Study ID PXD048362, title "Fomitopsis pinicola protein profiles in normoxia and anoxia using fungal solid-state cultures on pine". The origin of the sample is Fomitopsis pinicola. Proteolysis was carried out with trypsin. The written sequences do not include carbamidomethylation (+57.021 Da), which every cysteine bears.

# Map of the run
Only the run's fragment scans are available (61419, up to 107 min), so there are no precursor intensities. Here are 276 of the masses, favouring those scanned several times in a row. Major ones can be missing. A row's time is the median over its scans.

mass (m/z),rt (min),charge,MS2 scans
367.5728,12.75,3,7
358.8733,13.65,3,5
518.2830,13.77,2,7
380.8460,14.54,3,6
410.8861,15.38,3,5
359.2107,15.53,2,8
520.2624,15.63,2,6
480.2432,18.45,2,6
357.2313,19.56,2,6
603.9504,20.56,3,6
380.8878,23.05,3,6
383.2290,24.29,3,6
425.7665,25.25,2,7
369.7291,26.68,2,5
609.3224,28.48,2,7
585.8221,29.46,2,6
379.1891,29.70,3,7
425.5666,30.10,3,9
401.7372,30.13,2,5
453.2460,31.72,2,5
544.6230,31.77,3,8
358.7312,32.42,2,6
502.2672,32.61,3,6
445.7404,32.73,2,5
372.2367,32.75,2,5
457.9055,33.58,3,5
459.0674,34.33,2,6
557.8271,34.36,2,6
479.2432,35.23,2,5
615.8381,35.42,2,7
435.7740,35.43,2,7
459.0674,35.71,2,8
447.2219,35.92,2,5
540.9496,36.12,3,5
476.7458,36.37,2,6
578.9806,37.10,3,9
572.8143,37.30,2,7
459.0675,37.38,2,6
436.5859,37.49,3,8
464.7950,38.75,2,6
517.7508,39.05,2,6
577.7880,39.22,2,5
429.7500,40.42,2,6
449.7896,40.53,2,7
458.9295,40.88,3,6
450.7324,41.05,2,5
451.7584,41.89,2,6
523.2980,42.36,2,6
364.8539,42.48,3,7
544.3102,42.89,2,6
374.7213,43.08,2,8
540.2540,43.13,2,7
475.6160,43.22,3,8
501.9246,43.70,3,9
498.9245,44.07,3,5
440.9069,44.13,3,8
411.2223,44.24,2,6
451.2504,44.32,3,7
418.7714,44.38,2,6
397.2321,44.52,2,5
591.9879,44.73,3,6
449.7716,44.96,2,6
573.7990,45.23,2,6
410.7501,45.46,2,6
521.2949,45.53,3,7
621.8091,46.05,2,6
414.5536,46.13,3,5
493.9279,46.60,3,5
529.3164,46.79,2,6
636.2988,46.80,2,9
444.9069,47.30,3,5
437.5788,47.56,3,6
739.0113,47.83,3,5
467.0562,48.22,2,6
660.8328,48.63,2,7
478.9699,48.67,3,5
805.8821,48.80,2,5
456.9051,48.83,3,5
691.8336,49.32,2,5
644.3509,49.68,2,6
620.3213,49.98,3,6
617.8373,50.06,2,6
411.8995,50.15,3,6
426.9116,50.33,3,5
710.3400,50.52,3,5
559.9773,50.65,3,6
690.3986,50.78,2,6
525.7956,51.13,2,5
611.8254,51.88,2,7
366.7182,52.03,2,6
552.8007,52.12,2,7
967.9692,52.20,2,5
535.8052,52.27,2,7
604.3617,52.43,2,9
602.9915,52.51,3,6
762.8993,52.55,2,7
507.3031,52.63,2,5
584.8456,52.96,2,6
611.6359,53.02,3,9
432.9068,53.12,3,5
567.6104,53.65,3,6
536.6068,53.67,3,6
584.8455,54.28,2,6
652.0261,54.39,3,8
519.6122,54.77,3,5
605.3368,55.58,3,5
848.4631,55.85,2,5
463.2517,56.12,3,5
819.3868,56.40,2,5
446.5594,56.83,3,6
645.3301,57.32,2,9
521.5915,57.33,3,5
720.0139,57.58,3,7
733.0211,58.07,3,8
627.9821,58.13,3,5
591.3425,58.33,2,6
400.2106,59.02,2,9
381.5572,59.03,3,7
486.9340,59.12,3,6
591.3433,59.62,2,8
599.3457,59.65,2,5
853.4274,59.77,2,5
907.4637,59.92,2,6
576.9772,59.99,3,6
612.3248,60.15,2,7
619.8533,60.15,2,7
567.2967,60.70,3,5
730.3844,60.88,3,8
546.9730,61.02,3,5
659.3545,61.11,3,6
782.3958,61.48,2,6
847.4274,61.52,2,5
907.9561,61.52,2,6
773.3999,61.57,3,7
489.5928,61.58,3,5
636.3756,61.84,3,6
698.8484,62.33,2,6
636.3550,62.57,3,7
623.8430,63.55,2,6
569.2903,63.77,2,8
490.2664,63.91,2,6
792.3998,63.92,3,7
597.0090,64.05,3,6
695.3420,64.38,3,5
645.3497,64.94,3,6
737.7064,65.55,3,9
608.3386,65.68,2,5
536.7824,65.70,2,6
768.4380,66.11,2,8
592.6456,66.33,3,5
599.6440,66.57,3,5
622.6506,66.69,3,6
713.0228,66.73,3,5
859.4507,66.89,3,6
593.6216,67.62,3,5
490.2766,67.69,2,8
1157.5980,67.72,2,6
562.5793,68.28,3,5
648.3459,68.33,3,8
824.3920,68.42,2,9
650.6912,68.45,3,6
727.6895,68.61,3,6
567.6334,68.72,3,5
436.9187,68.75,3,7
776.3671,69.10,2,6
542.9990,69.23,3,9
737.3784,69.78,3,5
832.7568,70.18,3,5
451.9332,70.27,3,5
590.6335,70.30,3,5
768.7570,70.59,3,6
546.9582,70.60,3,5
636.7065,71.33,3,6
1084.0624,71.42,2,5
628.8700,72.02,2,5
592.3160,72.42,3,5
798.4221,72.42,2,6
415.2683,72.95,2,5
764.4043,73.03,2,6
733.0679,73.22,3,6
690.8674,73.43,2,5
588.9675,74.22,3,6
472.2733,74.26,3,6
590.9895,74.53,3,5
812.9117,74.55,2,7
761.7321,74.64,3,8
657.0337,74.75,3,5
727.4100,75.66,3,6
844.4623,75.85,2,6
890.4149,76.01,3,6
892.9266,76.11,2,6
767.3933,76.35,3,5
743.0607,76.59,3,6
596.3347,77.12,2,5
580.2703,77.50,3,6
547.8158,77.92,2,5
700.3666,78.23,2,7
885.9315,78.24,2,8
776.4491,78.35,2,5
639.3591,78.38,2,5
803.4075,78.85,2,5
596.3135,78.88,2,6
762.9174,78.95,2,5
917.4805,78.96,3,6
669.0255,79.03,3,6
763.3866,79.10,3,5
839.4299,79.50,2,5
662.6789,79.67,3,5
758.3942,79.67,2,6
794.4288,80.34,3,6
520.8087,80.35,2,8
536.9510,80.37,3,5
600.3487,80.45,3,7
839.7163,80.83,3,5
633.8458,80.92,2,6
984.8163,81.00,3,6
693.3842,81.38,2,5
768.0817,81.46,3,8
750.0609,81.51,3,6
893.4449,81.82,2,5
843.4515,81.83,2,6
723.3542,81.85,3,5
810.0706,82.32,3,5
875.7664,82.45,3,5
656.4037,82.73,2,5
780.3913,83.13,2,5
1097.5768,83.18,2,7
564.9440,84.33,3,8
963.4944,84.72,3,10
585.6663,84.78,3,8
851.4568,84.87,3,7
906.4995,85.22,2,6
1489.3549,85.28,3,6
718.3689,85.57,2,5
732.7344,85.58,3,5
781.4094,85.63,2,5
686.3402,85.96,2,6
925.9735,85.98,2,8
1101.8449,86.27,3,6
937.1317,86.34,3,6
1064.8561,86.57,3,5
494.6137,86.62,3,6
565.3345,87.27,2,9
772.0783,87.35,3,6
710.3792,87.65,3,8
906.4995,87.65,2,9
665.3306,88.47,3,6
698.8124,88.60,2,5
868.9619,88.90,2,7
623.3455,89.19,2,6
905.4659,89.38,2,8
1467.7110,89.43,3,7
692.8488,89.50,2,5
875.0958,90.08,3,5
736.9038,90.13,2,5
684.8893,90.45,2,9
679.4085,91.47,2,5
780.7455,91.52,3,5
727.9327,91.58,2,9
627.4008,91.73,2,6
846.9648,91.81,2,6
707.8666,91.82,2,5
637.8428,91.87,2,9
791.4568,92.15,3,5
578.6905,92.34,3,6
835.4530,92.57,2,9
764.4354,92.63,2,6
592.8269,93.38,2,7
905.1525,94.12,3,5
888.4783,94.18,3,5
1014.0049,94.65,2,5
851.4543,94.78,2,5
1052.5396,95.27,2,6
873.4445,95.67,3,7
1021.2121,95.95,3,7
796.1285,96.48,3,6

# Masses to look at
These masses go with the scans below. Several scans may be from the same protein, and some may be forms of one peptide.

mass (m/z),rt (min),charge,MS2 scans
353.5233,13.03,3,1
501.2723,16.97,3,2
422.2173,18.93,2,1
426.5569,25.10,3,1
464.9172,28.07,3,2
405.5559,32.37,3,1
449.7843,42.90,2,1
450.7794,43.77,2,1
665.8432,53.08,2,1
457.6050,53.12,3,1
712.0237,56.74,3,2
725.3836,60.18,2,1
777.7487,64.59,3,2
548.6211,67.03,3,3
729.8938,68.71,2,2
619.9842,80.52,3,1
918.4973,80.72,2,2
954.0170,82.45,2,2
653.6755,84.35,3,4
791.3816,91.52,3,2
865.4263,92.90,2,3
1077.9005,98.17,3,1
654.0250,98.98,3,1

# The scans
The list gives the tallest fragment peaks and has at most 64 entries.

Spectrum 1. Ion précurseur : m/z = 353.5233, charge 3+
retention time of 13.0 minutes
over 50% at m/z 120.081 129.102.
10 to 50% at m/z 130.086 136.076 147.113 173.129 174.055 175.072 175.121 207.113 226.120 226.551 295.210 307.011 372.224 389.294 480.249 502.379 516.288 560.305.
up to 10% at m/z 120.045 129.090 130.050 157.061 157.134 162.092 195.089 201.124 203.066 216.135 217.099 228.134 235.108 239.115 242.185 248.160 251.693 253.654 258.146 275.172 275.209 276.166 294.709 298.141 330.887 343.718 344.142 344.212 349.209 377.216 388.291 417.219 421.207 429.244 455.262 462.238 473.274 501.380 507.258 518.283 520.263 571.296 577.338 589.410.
Annotated peaks:
147.113 y1 +K
248.160 y2 +T
349.209 y3 +T
216.135 b2 +SK
480.249 b4 +TY
129.102 y1-H2O
130.086 y1-NH3
462.238 b4-H2O
136.076 immonium Y
Sequence: SKTYVMTTK
Est. probability: 90%
Not ruled out: none
Protein: FAD/NAD-binding domain-containing protein (FOMPIDRAFT_161661, S8FBB3, Fomitopsis schrenkii)

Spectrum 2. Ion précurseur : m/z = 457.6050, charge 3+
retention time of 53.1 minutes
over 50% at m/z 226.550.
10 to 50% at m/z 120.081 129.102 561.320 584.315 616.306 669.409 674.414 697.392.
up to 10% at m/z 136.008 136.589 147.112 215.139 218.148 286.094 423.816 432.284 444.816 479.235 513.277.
Annotated peaks:
147.112 y1 +K
218.148 y2 +A
432.284 y4 +LT
561.320 y5 +E
674.414 y6 +L
513.277 b5
584.315 b6 +A
697.392 b7 +L
129.102 y1-H2O
Sequence: LRGDAALLELTAK
Est. probability: 99%
Not ruled out: none
Protein: Histidine biosynthesis trifunctional protein (FOMPIDRAFT_1115473, S8EFG9, Fomitopsis schrenkii)

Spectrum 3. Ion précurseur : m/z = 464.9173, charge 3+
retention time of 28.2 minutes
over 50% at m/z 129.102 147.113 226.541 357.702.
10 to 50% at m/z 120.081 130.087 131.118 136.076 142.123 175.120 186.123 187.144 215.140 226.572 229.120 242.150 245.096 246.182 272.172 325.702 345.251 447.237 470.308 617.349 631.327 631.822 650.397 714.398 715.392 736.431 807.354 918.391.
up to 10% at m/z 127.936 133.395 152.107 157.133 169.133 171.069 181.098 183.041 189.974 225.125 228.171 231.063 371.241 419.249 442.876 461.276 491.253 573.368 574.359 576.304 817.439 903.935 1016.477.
Annotated peaks:
147.113 y1 +K
246.182 y2 +V
345.251 y3 +V
573.368 y5 +EV
736.431 y6 +Y
461.276 y8++ +GK
576.304 y10++ +DD
242.150 b2 +LQ
129.102 y1-H2O
130.087 y1-NH3
228.171 y2-H2O
631.327 y11-H2O++
631.822 y11-NH3++
225.125 b2-NH3
491.253 int(YEVV)
136.076 immonium Y
Sequence: LQDDGKYEVVVK
Est. probability: 99%
Not ruled out: none
Protein: FAD/NAD-binding domain-containing protein (FOMPIDRAFT_161661, S8FBB3, Fomitopsis schrenkii)

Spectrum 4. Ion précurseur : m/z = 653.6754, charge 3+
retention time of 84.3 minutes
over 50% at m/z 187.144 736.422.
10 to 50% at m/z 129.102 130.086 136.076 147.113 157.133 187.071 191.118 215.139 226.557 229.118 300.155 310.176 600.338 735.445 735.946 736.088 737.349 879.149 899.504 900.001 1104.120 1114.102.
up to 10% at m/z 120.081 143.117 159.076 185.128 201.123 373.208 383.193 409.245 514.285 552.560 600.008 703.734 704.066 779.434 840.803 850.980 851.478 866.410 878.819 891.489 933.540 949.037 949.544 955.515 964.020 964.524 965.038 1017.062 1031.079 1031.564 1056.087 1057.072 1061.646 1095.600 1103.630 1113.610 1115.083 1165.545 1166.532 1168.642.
Annotated peaks:
147.113 y1 +K
373.208 y3 +PE
129.102 y1-H2O
130.086 y1-NH3
191.118 a2
120.081 immonium F
136.076 immonium Y
Sequence: AFTLYTTLDDLKGFPEK
Est. probability: 60%
Not ruled out: none
Protein: FAD/NAD-binding domain-containing protein (FOMPIDRAFT_161661, S8FBB3, Fomitopsis schrenkii), if the peptide is right

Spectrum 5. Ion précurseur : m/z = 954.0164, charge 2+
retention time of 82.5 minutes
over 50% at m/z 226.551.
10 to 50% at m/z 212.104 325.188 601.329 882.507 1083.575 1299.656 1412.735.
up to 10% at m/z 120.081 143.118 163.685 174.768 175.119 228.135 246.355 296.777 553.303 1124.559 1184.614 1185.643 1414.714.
Annotated peaks:
175.119 y1 +R
601.329 y5
882.507 y8 +PAL
1083.575 y10 +SN
1184.614 y11 +T
1299.656 y12 +D
1412.735 y13 +L
143.118 a2
325.188 int(PNL)
Sequence: AVPNLLDTSNPALPTLDR
Est. probability: 90%
Not ruled out: none
Protein: FAD/NAD-binding domain-containing protein (FOMPIDRAFT_161661, S8FBB3, Fomitopsis schrenkii)

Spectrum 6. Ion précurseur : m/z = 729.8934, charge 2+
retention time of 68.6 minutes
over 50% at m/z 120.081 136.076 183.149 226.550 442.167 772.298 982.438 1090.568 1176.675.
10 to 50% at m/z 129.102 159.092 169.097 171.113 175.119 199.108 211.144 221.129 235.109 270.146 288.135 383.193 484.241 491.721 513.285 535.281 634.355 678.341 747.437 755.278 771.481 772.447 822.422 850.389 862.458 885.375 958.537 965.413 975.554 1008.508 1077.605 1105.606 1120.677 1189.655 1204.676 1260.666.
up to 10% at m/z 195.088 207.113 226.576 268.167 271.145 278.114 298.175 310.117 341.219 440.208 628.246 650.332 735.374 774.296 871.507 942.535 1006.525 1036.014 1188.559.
Annotated peaks:
175.119 y1 +R
535.281 y5
634.355 y6 +V
747.437 y7 +L
862.458 y8 +D
975.554 y9 +I
1090.568 y10 +D
1189.655 y11 +V
1260.666 y12 +A
199.108 b2 +TP
270.146 b3 +A
484.241 b5 +VD
958.537 y9-NH3
171.113 a2
268.167 int(PAV)
383.193 int(PAVD)
Sequence: TPAVDIDLVSSVSR
Est. probability: 99%
Not ruled out: none
Protein: Histidine biosynthesis trifunctional protein (FOMPIDRAFT_1115473, S8EFG9, Fomitopsis schrenkii)

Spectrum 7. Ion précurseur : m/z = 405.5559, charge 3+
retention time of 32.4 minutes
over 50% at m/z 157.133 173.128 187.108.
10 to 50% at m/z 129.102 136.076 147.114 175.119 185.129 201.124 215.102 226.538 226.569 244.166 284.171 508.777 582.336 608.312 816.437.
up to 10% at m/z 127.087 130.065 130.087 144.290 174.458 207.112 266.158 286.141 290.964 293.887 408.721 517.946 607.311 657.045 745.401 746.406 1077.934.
Annotated peaks:
147.114 y1 +K
284.171 y2 +H
582.336 y5 +ANI
745.401 y6 +Y
816.437 y7 +A
408.721 y7++
185.129 b2 +AI
129.102 y1-H2O
130.087 y1-NH3
157.133 a2
286.141 int(DVA)
136.076 immonium Y
Sequence: AIDVAYANIHK
Est. probability: 99%
Not ruled out: none
Protein: Histidine biosynthesis trifunctional protein (FOMPIDRAFT_1115473, S8EFG9, Fomitopsis schrenkii)

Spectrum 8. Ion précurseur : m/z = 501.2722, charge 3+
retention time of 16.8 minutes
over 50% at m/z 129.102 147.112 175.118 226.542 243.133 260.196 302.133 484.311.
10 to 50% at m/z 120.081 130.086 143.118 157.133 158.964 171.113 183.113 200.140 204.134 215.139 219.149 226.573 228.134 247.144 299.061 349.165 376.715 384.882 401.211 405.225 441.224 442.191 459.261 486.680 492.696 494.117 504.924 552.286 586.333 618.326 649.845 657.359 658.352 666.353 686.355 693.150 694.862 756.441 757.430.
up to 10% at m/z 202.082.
Annotated peaks:
147.112 y1 +K
204.134 y2 +G
552.286 y5 +PNH
666.353 y11++
694.862 y12++ +G
171.113 b2 +IG
405.225 b4 +PH
649.845 b11++
129.102 y1-H2O
130.086 y1-NH3
686.355 y12-NH3++
143.118 a2
349.165 int(PNH)
120.081 immonium F
Sequence: IGPHREFLPNHGK
Est. probability: 50%
Not ruled out: LGPHREFLPNHGK (50%)
Protein: FAD/NAD-binding domain-containing protein (FOMPIDRAFT_161661, S8FBB3, Fomitopsis schrenkii)

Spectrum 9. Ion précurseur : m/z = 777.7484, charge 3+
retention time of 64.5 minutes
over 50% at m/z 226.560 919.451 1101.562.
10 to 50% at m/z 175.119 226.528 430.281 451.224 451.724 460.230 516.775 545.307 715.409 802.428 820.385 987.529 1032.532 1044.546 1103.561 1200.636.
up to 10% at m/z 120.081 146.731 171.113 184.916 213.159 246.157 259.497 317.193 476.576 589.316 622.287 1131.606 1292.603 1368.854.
Annotated peaks:
175.119 y1 +R
246.157 y2 +A
317.193 y3 +A
430.281 y4 +I
545.307 y5 +D
715.409 y7 +GL
802.428 y8 +S
987.529 y10 +GQ
1044.546 y11 +G
1101.562 y12 +G
1200.636 y13 +V
622.287 b6
820.385 b8 +PT
919.451 b9 +V
460.230 b9++
1032.532 b10 +I
516.775 b10++
1131.606 b11 +V
451.224 b9-H2O++
451.724 b9-NH3++
171.113 int(GL)
213.159 int(VI)
120.081 immonium F
Sequence: SFSKGDPTVIVVGGGQSGLDIAAR
Est. probability: 95%
Not ruled out: none
Protein: FAD/NAD-binding domain-containing protein (FOMPIDRAFT_161661, S8FBB3, Fomitopsis schrenkii)

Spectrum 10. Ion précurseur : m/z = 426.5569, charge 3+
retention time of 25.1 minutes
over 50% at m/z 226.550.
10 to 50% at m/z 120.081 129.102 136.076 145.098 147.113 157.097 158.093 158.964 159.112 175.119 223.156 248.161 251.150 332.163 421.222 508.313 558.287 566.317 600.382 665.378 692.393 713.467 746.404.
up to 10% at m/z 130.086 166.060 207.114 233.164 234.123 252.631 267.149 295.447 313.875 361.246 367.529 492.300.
Annotated peaks:
147.113 y1 +K
248.161 y2 +T
361.246 y3 +I
508.313 y4 +F
692.393 y6 +PS
251.150 b2 +IH
129.102 y1-H2O
130.086 y1-NH3
421.222 b4-H2O
223.156 a2
332.163 int(PSF)
120.081 immonium F
Sequence: IHTSM[Oxidation]PSFITK
Est. probability: 99%
Not ruled out: none
Protein: FAD/NAD-binding domain-containing protein (FOMPIDRAFT_161661, S8FBB3, Fomitopsis schrenkii)

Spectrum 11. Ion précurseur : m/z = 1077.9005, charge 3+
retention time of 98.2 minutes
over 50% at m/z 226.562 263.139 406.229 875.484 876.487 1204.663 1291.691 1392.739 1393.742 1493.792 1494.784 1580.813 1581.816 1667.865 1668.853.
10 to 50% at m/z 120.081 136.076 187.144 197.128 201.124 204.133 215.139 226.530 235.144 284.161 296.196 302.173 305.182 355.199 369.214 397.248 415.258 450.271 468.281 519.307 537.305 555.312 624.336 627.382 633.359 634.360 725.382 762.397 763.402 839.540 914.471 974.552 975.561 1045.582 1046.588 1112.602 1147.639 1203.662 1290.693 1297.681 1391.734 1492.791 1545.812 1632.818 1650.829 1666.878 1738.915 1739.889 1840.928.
Annotated peaks:
627.382 y6
839.540 y8 +VL
1297.681 y26++
263.139 b2 +YV
201.124 y2-NH3
1045.582 y21-H2O++
1203.662 y24-NH3++
235.144 a2
120.081 immonium F
136.076 immonium Y
Sequence: YVLFDNGSLDEATAALNQGADKVVLPLAQAK
Est. probability: 60%
Not ruled out: none
Protein: Histidine biosynthesis trifunctional protein (FOMPIDRAFT_1115473, S8EFG9, Fomitopsis schrenkii), if the peptide is right
Probably co-isolated: LTVTASSTTSGTAVIENLTTGK [z=2] - y2 204.133, b2 215.139, y3 305.182, y4 406.229, b4 415.258, y6 633.359, y7 762.397, y8 875.484, y9 974.552, y13 1290.693, y14 1391.734, y15 1492.791

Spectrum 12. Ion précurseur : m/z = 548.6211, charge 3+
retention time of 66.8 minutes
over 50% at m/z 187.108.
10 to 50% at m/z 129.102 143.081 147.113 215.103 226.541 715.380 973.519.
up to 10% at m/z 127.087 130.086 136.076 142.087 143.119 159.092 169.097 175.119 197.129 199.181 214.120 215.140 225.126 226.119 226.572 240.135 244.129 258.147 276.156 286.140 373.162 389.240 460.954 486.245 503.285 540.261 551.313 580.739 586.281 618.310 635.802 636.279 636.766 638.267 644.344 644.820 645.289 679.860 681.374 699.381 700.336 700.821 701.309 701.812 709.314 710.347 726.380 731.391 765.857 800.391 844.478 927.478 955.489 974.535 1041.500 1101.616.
Annotated peaks:
147.113 y1 +K
276.156 y2 +E
389.240 y3 +L
503.285 y4 +N
618.310 y5 +D
731.391 y6 +L
844.478 y7 +L
973.519 y8 +E
1101.616 y9 +K
551.313 y9++
644.344 y11++ +AD
679.860 y12++ +A
715.380 y13++ +A
215.103 b2 +DV
286.140 b3 +A
129.102 y1-H2O
130.086 y1-NH3
187.108 a2
258.147 a3
143.081 int(AA)
214.120 int(AAA)
244.129 int(DK)
Sequence: DVAAADKELLDNLEK
Est. probability: 99%
Not ruled out: none
Protein: FAD/NAD-binding domain-containing protein (FOMPIDRAFT_161661, S8FBB3, Fomitopsis schrenkii)

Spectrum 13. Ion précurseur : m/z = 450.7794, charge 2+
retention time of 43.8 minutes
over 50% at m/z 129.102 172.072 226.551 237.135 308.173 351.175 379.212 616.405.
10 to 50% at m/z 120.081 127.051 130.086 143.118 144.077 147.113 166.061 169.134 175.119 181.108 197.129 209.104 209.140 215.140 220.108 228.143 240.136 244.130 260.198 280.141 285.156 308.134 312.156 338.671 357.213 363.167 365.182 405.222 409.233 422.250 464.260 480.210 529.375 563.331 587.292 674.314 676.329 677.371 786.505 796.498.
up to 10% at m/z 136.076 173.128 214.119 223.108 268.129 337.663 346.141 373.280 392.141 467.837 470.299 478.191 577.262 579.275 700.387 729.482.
Annotated peaks:
147.113 y1 +K
260.198 y2 +I
373.280 y3 +L
529.375 y5 +GV
616.405 y6 +S
729.482 y7 +I
786.505 y8 +G
172.072 b2 +NG
285.156 b3 +I
129.102 y1-H2O
130.086 y1-NH3
268.129 b3-NH3
144.077 a2
244.130 int(SGV)
357.213 int(ISGV)
Sequence: NGISGVLIK
Est. probability: 99%
Not ruled out: none
Protein: Histidine biosynthesis trifunctional protein (FOMPIDRAFT_1115473, S8EFG9, Fomitopsis schrenkii)

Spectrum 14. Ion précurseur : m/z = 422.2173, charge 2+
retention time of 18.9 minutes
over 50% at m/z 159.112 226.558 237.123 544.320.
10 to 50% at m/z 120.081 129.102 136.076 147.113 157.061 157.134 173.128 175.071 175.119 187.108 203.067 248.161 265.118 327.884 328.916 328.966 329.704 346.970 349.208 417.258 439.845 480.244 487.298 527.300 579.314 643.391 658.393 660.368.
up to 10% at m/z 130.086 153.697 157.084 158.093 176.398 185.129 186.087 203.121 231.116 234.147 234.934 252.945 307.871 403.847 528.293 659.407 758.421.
Relative to scan 1, the neutral mass is about 215.13 Da lighter. Shared peaks include that scan's y1, y2 and y3. Moved by the same mass: that scan's b4 to 265.118 (b2 here).
Annotated peaks:
147.113 y1 +K
248.161 y2 +T
349.208 y3 +T
480.244 y4 +M
579.314 y5 +V
265.118 b2 +TY
129.102 y1-H2O
130.086 y1-NH3
237.123 a2
136.076 immonium Y
Sequence: TYVMTTK
Est. probability: 90%
Not ruled out: none
Protein: FAD/NAD-binding domain-containing protein (FOMPIDRAFT_161661, S8FBB3, Fomitopsis schrenkii)

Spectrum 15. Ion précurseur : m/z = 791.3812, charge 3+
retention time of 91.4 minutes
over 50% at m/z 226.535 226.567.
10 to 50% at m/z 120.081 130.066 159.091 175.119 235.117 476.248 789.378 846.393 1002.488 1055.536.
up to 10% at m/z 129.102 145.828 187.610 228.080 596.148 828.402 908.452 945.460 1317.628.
Annotated peaks:
175.119 y1 +R
476.248 y4 +VSD
789.378 y7 +PTD
846.393 y8 +G
945.460 y9 +V
1002.488 y10 +G
1317.628 y12 +WE
908.452 b9
1055.536 b10 +F
120.081 immonium F
159.091 immonium W
Sequence: GAPHLFGDLFWEGVGPTDVSDR
Est. probability: 90%
Not ruled out: none
Protein: FAD/NAD-binding domain-containing protein (FOMPIDRAFT_161661, S8FBB3, Fomitopsis schrenkii)

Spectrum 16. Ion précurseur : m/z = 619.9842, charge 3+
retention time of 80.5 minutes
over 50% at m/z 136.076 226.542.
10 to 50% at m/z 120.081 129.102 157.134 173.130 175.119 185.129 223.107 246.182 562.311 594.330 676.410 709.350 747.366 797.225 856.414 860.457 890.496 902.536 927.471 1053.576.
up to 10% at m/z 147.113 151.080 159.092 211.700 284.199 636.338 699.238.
Annotated peaks:
147.113 y1 +K
246.182 y2 +V
594.330 y5 +FSN
709.350 y6 +D
856.414 y7 +F
927.471 y8 +A
747.366 b6
860.457 b7 +L
129.102 y1-H2O
120.081 immonium F
Sequence: KFLDDQLAAFDFSNVK
Est. probability: 99%
Not ruled out: none
Protein: FAD/NAD-binding domain-containing protein (FOMPIDRAFT_161661, S8FBB3, Fomitopsis schrenkii)

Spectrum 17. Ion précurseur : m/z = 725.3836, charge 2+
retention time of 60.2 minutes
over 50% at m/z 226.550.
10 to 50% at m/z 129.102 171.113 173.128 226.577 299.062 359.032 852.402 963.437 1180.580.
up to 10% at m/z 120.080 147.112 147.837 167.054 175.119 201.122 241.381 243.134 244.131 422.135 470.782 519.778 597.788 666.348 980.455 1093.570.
Annotated peaks:
147.112 y1 +K
666.348 y5
852.402 y7 +AD
980.455 y8 +Q
1093.570 y9 +L
1180.580 y10 +S
171.113 b2 +LG
129.102 y1-H2O
963.437 y8-NH3
Sequence: LGVSLQADYDLQK
Est. probability: 99%
Not ruled out: none
Protein: FAD/NAD-binding domain-containing protein (FOMPIDRAFT_161661, S8FBB3, Fomitopsis schrenkii)

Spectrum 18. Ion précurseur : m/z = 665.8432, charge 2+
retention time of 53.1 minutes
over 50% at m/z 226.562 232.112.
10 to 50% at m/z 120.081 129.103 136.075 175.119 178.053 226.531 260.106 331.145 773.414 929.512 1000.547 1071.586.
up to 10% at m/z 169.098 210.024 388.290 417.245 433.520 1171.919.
Annotated peaks:
175.119 y1 +R
417.245 y3 +IE
773.414 y7
929.512 y9 +GV
1000.547 y10 +A
1071.586 y11 +A
260.106 b2 +CV
331.145 b3 +A
232.112 a2
Sequence: CVAAGVGIADIER
Est. probability: 99%
Not ruled out: none
Protein: Histidine biosynthesis trifunctional protein (FOMPIDRAFT_1115473, S8EFG9, Fomitopsis schrenkii)

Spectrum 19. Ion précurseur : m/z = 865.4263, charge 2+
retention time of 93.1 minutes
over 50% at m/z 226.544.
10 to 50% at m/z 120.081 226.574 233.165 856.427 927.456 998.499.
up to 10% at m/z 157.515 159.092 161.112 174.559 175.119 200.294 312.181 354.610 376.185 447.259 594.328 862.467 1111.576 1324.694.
Relative to scan 16, this peptide measures about 128.09 Da lighter. Recurring here: scan 16's y5, y7 and y8.
Annotated peaks:
447.259 y4
594.328 y5 +F
856.427 y7 +FD
927.456 y8 +A
998.499 y9 +A
1111.576 y10 +L
376.185 b3 +FLD
233.165 a2
120.081 immonium F
Sequence: FLDDQLAAFDFSNVK
Est. probability: 99%
Not ruled out: none
Protein: FAD/NAD-binding domain-containing protein (FOMPIDRAFT_161661, S8FBB3, Fomitopsis schrenkii)

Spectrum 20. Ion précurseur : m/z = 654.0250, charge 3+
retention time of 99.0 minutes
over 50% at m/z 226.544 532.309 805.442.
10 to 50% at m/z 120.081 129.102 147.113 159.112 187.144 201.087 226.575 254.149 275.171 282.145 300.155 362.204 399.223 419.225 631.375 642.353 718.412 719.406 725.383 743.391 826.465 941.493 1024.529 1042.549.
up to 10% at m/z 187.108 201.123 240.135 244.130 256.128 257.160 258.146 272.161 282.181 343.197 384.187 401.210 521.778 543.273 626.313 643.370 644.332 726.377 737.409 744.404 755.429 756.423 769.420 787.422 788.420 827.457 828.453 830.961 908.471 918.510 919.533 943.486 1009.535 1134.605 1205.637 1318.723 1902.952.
Annotated peaks:
147.113 y1 +K
275.171 y2 +Q
362.204 y3 +S
419.225 y4 +G
532.309 y5 +L
631.375 y6 +V
718.412 y7 +S
805.442 y8 +S
1134.605 y11 +DTL
1205.637 y12 +A
1318.723 y13 +L
830.961 y16++ +VDK
201.087 b2 +[Acetyl]-AS
300.155 b3 +V
399.223 b4 +V
642.353 b6 +DK
755.429 b7 +L
826.465 b8 +A
941.493 b9 +D
1042.549 b10 +T
521.778 b10++
129.102 y1-H2O
257.160 y2-H2O
258.146 y2-NH3
401.210 y4-H2O
787.422 y8-H2O
788.420 y8-NH3
282.145 b3-H2O
1024.529 b10-H2O
272.161 a3
159.112 int(SV-CO)
187.108 int(SV)
201.123 int(LS)
244.130 int(DK)
343.197 int(VDK)
Sequence: [Acetyl]-ASVVDKLADTLSSVLGSQK
Est. probability: 99%
Not ruled out: none
Protein: FAD/NAD-binding domain-containing protein (FOMPIDRAFT_161661, S8FBB3, Fomitopsis schrenkii)

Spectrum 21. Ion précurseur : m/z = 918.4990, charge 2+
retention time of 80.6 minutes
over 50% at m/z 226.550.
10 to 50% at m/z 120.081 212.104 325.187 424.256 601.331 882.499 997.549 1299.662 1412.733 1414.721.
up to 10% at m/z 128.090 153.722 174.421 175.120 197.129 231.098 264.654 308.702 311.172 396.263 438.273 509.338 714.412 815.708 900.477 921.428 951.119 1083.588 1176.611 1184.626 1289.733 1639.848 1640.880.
Compared with scan 5, the neutral mass is about 71.03 Da lighter. The peaks in common include that scan's y1, y5, y8, y10, y11, y12 and y13.
Annotated peaks:
175.120 y1 +R
601.331 y5
714.412 y6 +L
882.499 y8 +PA
1083.588 y10 +SN
1184.626 y11 +T
1299.662 y12 +D
1412.733 y13 +L
1639.848 y15 +NL
197.129 b2 +VP
311.172 b3 +N
424.256 b4 +L
396.263 a4
325.187 int(PNL)
438.273 int(PNLL)
Sequence: VPNLLDTSNPALPTLDR
Est. probability: 99%
Not ruled out: none
Protein: FAD/NAD-binding domain-containing protein (FOMPIDRAFT_161661, S8FBB3, Fomitopsis schrenkii)

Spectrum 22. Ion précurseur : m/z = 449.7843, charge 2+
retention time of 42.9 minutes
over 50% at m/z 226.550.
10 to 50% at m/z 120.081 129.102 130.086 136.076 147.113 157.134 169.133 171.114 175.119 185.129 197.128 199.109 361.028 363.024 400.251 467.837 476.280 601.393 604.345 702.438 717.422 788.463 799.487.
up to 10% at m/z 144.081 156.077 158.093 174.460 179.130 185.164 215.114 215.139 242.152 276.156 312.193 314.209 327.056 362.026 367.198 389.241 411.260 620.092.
Annotated peaks:
147.113 y1 +K
276.156 y2 +E
389.241 y3 +I
601.393 y5 +LV
702.438 y6 +T
799.487 y7 +P
400.251 y7++
197.128 b2 +VP
411.260 b4 +TL
129.102 y1-H2O
130.086 y1-NH3
169.133 a2
312.193 int(PTL)
314.209 int(TLV)
Sequence: VPTLVIEK
Est. probability: 70%
Not ruled out: VPTLVLEK (30%)
Protein: FAD/NAD-binding domain-containing protein (FOMPIDRAFT_161661, S8FBB3, Fomitopsis schrenkii)

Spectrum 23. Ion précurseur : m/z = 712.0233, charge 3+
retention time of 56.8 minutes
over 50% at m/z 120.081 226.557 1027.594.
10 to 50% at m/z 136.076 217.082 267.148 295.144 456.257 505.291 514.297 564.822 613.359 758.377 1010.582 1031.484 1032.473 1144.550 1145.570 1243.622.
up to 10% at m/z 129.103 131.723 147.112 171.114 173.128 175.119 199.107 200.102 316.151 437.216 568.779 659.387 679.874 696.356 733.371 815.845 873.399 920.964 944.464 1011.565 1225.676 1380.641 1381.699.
Annotated peaks:
175.119 y1 +R
456.257 y4 +PPS
758.377 y7 +TNS
873.399 y8 +D
1031.484 y10 +SA
1144.550 y11 +L
1243.622 y12 +V
295.144 b2 +FF
437.216 b8-H2O++
267.148 a2
120.081 immonium F
Sequence: FFTGSTIHVLSADTNSPPSR
Est. probability: 90%
Not ruled out: none
Protein: Histidine biosynthesis trifunctional protein (FOMPIDRAFT_1115473, S8EFG9, Fomitopsis schrenkii)

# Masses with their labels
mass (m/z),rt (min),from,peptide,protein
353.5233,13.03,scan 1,SKTYVMTTK,FAD/NAD-binding domain-containing protein (S8FBB3)
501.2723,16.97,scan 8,IGPHREFLPNHGK (I or L uncertain),FAD/NAD-binding domain-containing protein (S8FBB3)
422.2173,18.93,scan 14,TYVMTTK,FAD/NAD-binding domain-containing protein (S8FBB3)
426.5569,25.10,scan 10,IHTSM[Oxidation]PSFITK,FAD/NAD-binding domain-containing protein (S8FBB3)
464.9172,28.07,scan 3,LQDDGKYEVVVK,FAD/NAD-binding domain-containing protein (S8FBB3)
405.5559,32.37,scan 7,AIDVAYANIHK,Histidine biosynthesis trifunctional protein (S8EFG9)
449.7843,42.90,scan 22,VPTLVIEK (I or L uncertain),FAD/NAD-binding domain-containing protein (S8FBB3)
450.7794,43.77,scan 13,NGISGVLIK,Histidine biosynthesis trifunctional protein (S8EFG9)
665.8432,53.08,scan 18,CVAAGVGIADIER,Histidine biosynthesis trifunctional protein (S8EFG9)
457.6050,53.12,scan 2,LRGDAALLELTAK,Histidine biosynthesis trifunctional protein (S8EFG9)
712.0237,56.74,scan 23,FFTGSTIHVLSADTNSPPSR,Histidine biosynthesis trifunctional protein (S8EFG9)
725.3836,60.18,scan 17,LGVSLQADYDLQK,FAD/NAD-binding domain-containing protein (S8FBB3)
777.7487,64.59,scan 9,SFSKGDPTVIVVGGGQSGLDIAAR,FAD/NAD-binding domain-containing protein (S8FBB3)
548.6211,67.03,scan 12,DVAAADKELLDNLEK,FAD/NAD-binding domain-containing protein (S8FBB3)
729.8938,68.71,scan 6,TPAVDIDLVSSVSR,Histidine biosynthesis trifunctional protein (S8EFG9)
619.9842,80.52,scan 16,KFLDDQLAAFDFSNVK,FAD/NAD-binding domain-containing protein (S8FBB3)
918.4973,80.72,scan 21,VPNLLDTSNPALPTLDR,FAD/NAD-binding domain-containing protein (S8FBB3)
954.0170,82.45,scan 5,AVPNLLDTSNPALPTLDR,FAD/NAD-binding domain-containing protein (S8FBB3)
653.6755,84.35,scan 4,AFTLYTTLDDLKGFPEK (uncertain),"FAD/NAD-binding domain-containing protein (S8FBB3), if the peptide is right"
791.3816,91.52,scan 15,GAPHLFGDLFWEGVGPTDVSDR,FAD/NAD-binding domain-containing protein (S8FBB3)
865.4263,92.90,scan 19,FLDDQLAAFDFSNVK,FAD/NAD-binding domain-containing protein (S8FBB3)
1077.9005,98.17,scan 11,YVLFDNGSLDEATAALNQGADKVVLPLAQAK (uncertain),"Histidine biosynthesis trifunctional protein (S8EFG9), if the peptide is right"
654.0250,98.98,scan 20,[Acetyl]-ASVVDKLADTLSSVLGSQK,FAD/NAD-binding domain-containing protein (S8FBB3)

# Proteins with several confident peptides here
- Scans 1, 3, 5, 8, 9, 10, 12, 14, 15, 16, 17, 19, 20, 21 and 22: 15 peptides of FAD/NAD-binding domain-containing protein (FOMPIDRAFT_161661, S8FBB3, Fomitopsis schrenkii). These scans cover residues 2-51, 103-118, 182-194, 204-227, 233-240, 310-321, 407-415, 417-449 and 458-472 of its 625 residues. Scan 4 may belong here too.
- Scans 2, 6, 7, 13, 18 and 23: 6 peptides of Histidine biosynthesis trifunctional protein (FOMPIDRAFT_1115473, S8EFG9, Fomitopsis schrenkii). These scans cover residues 104-146, 355-367, 465-477 and 506-516 of its 857 residues. Scan 11 may belong here too.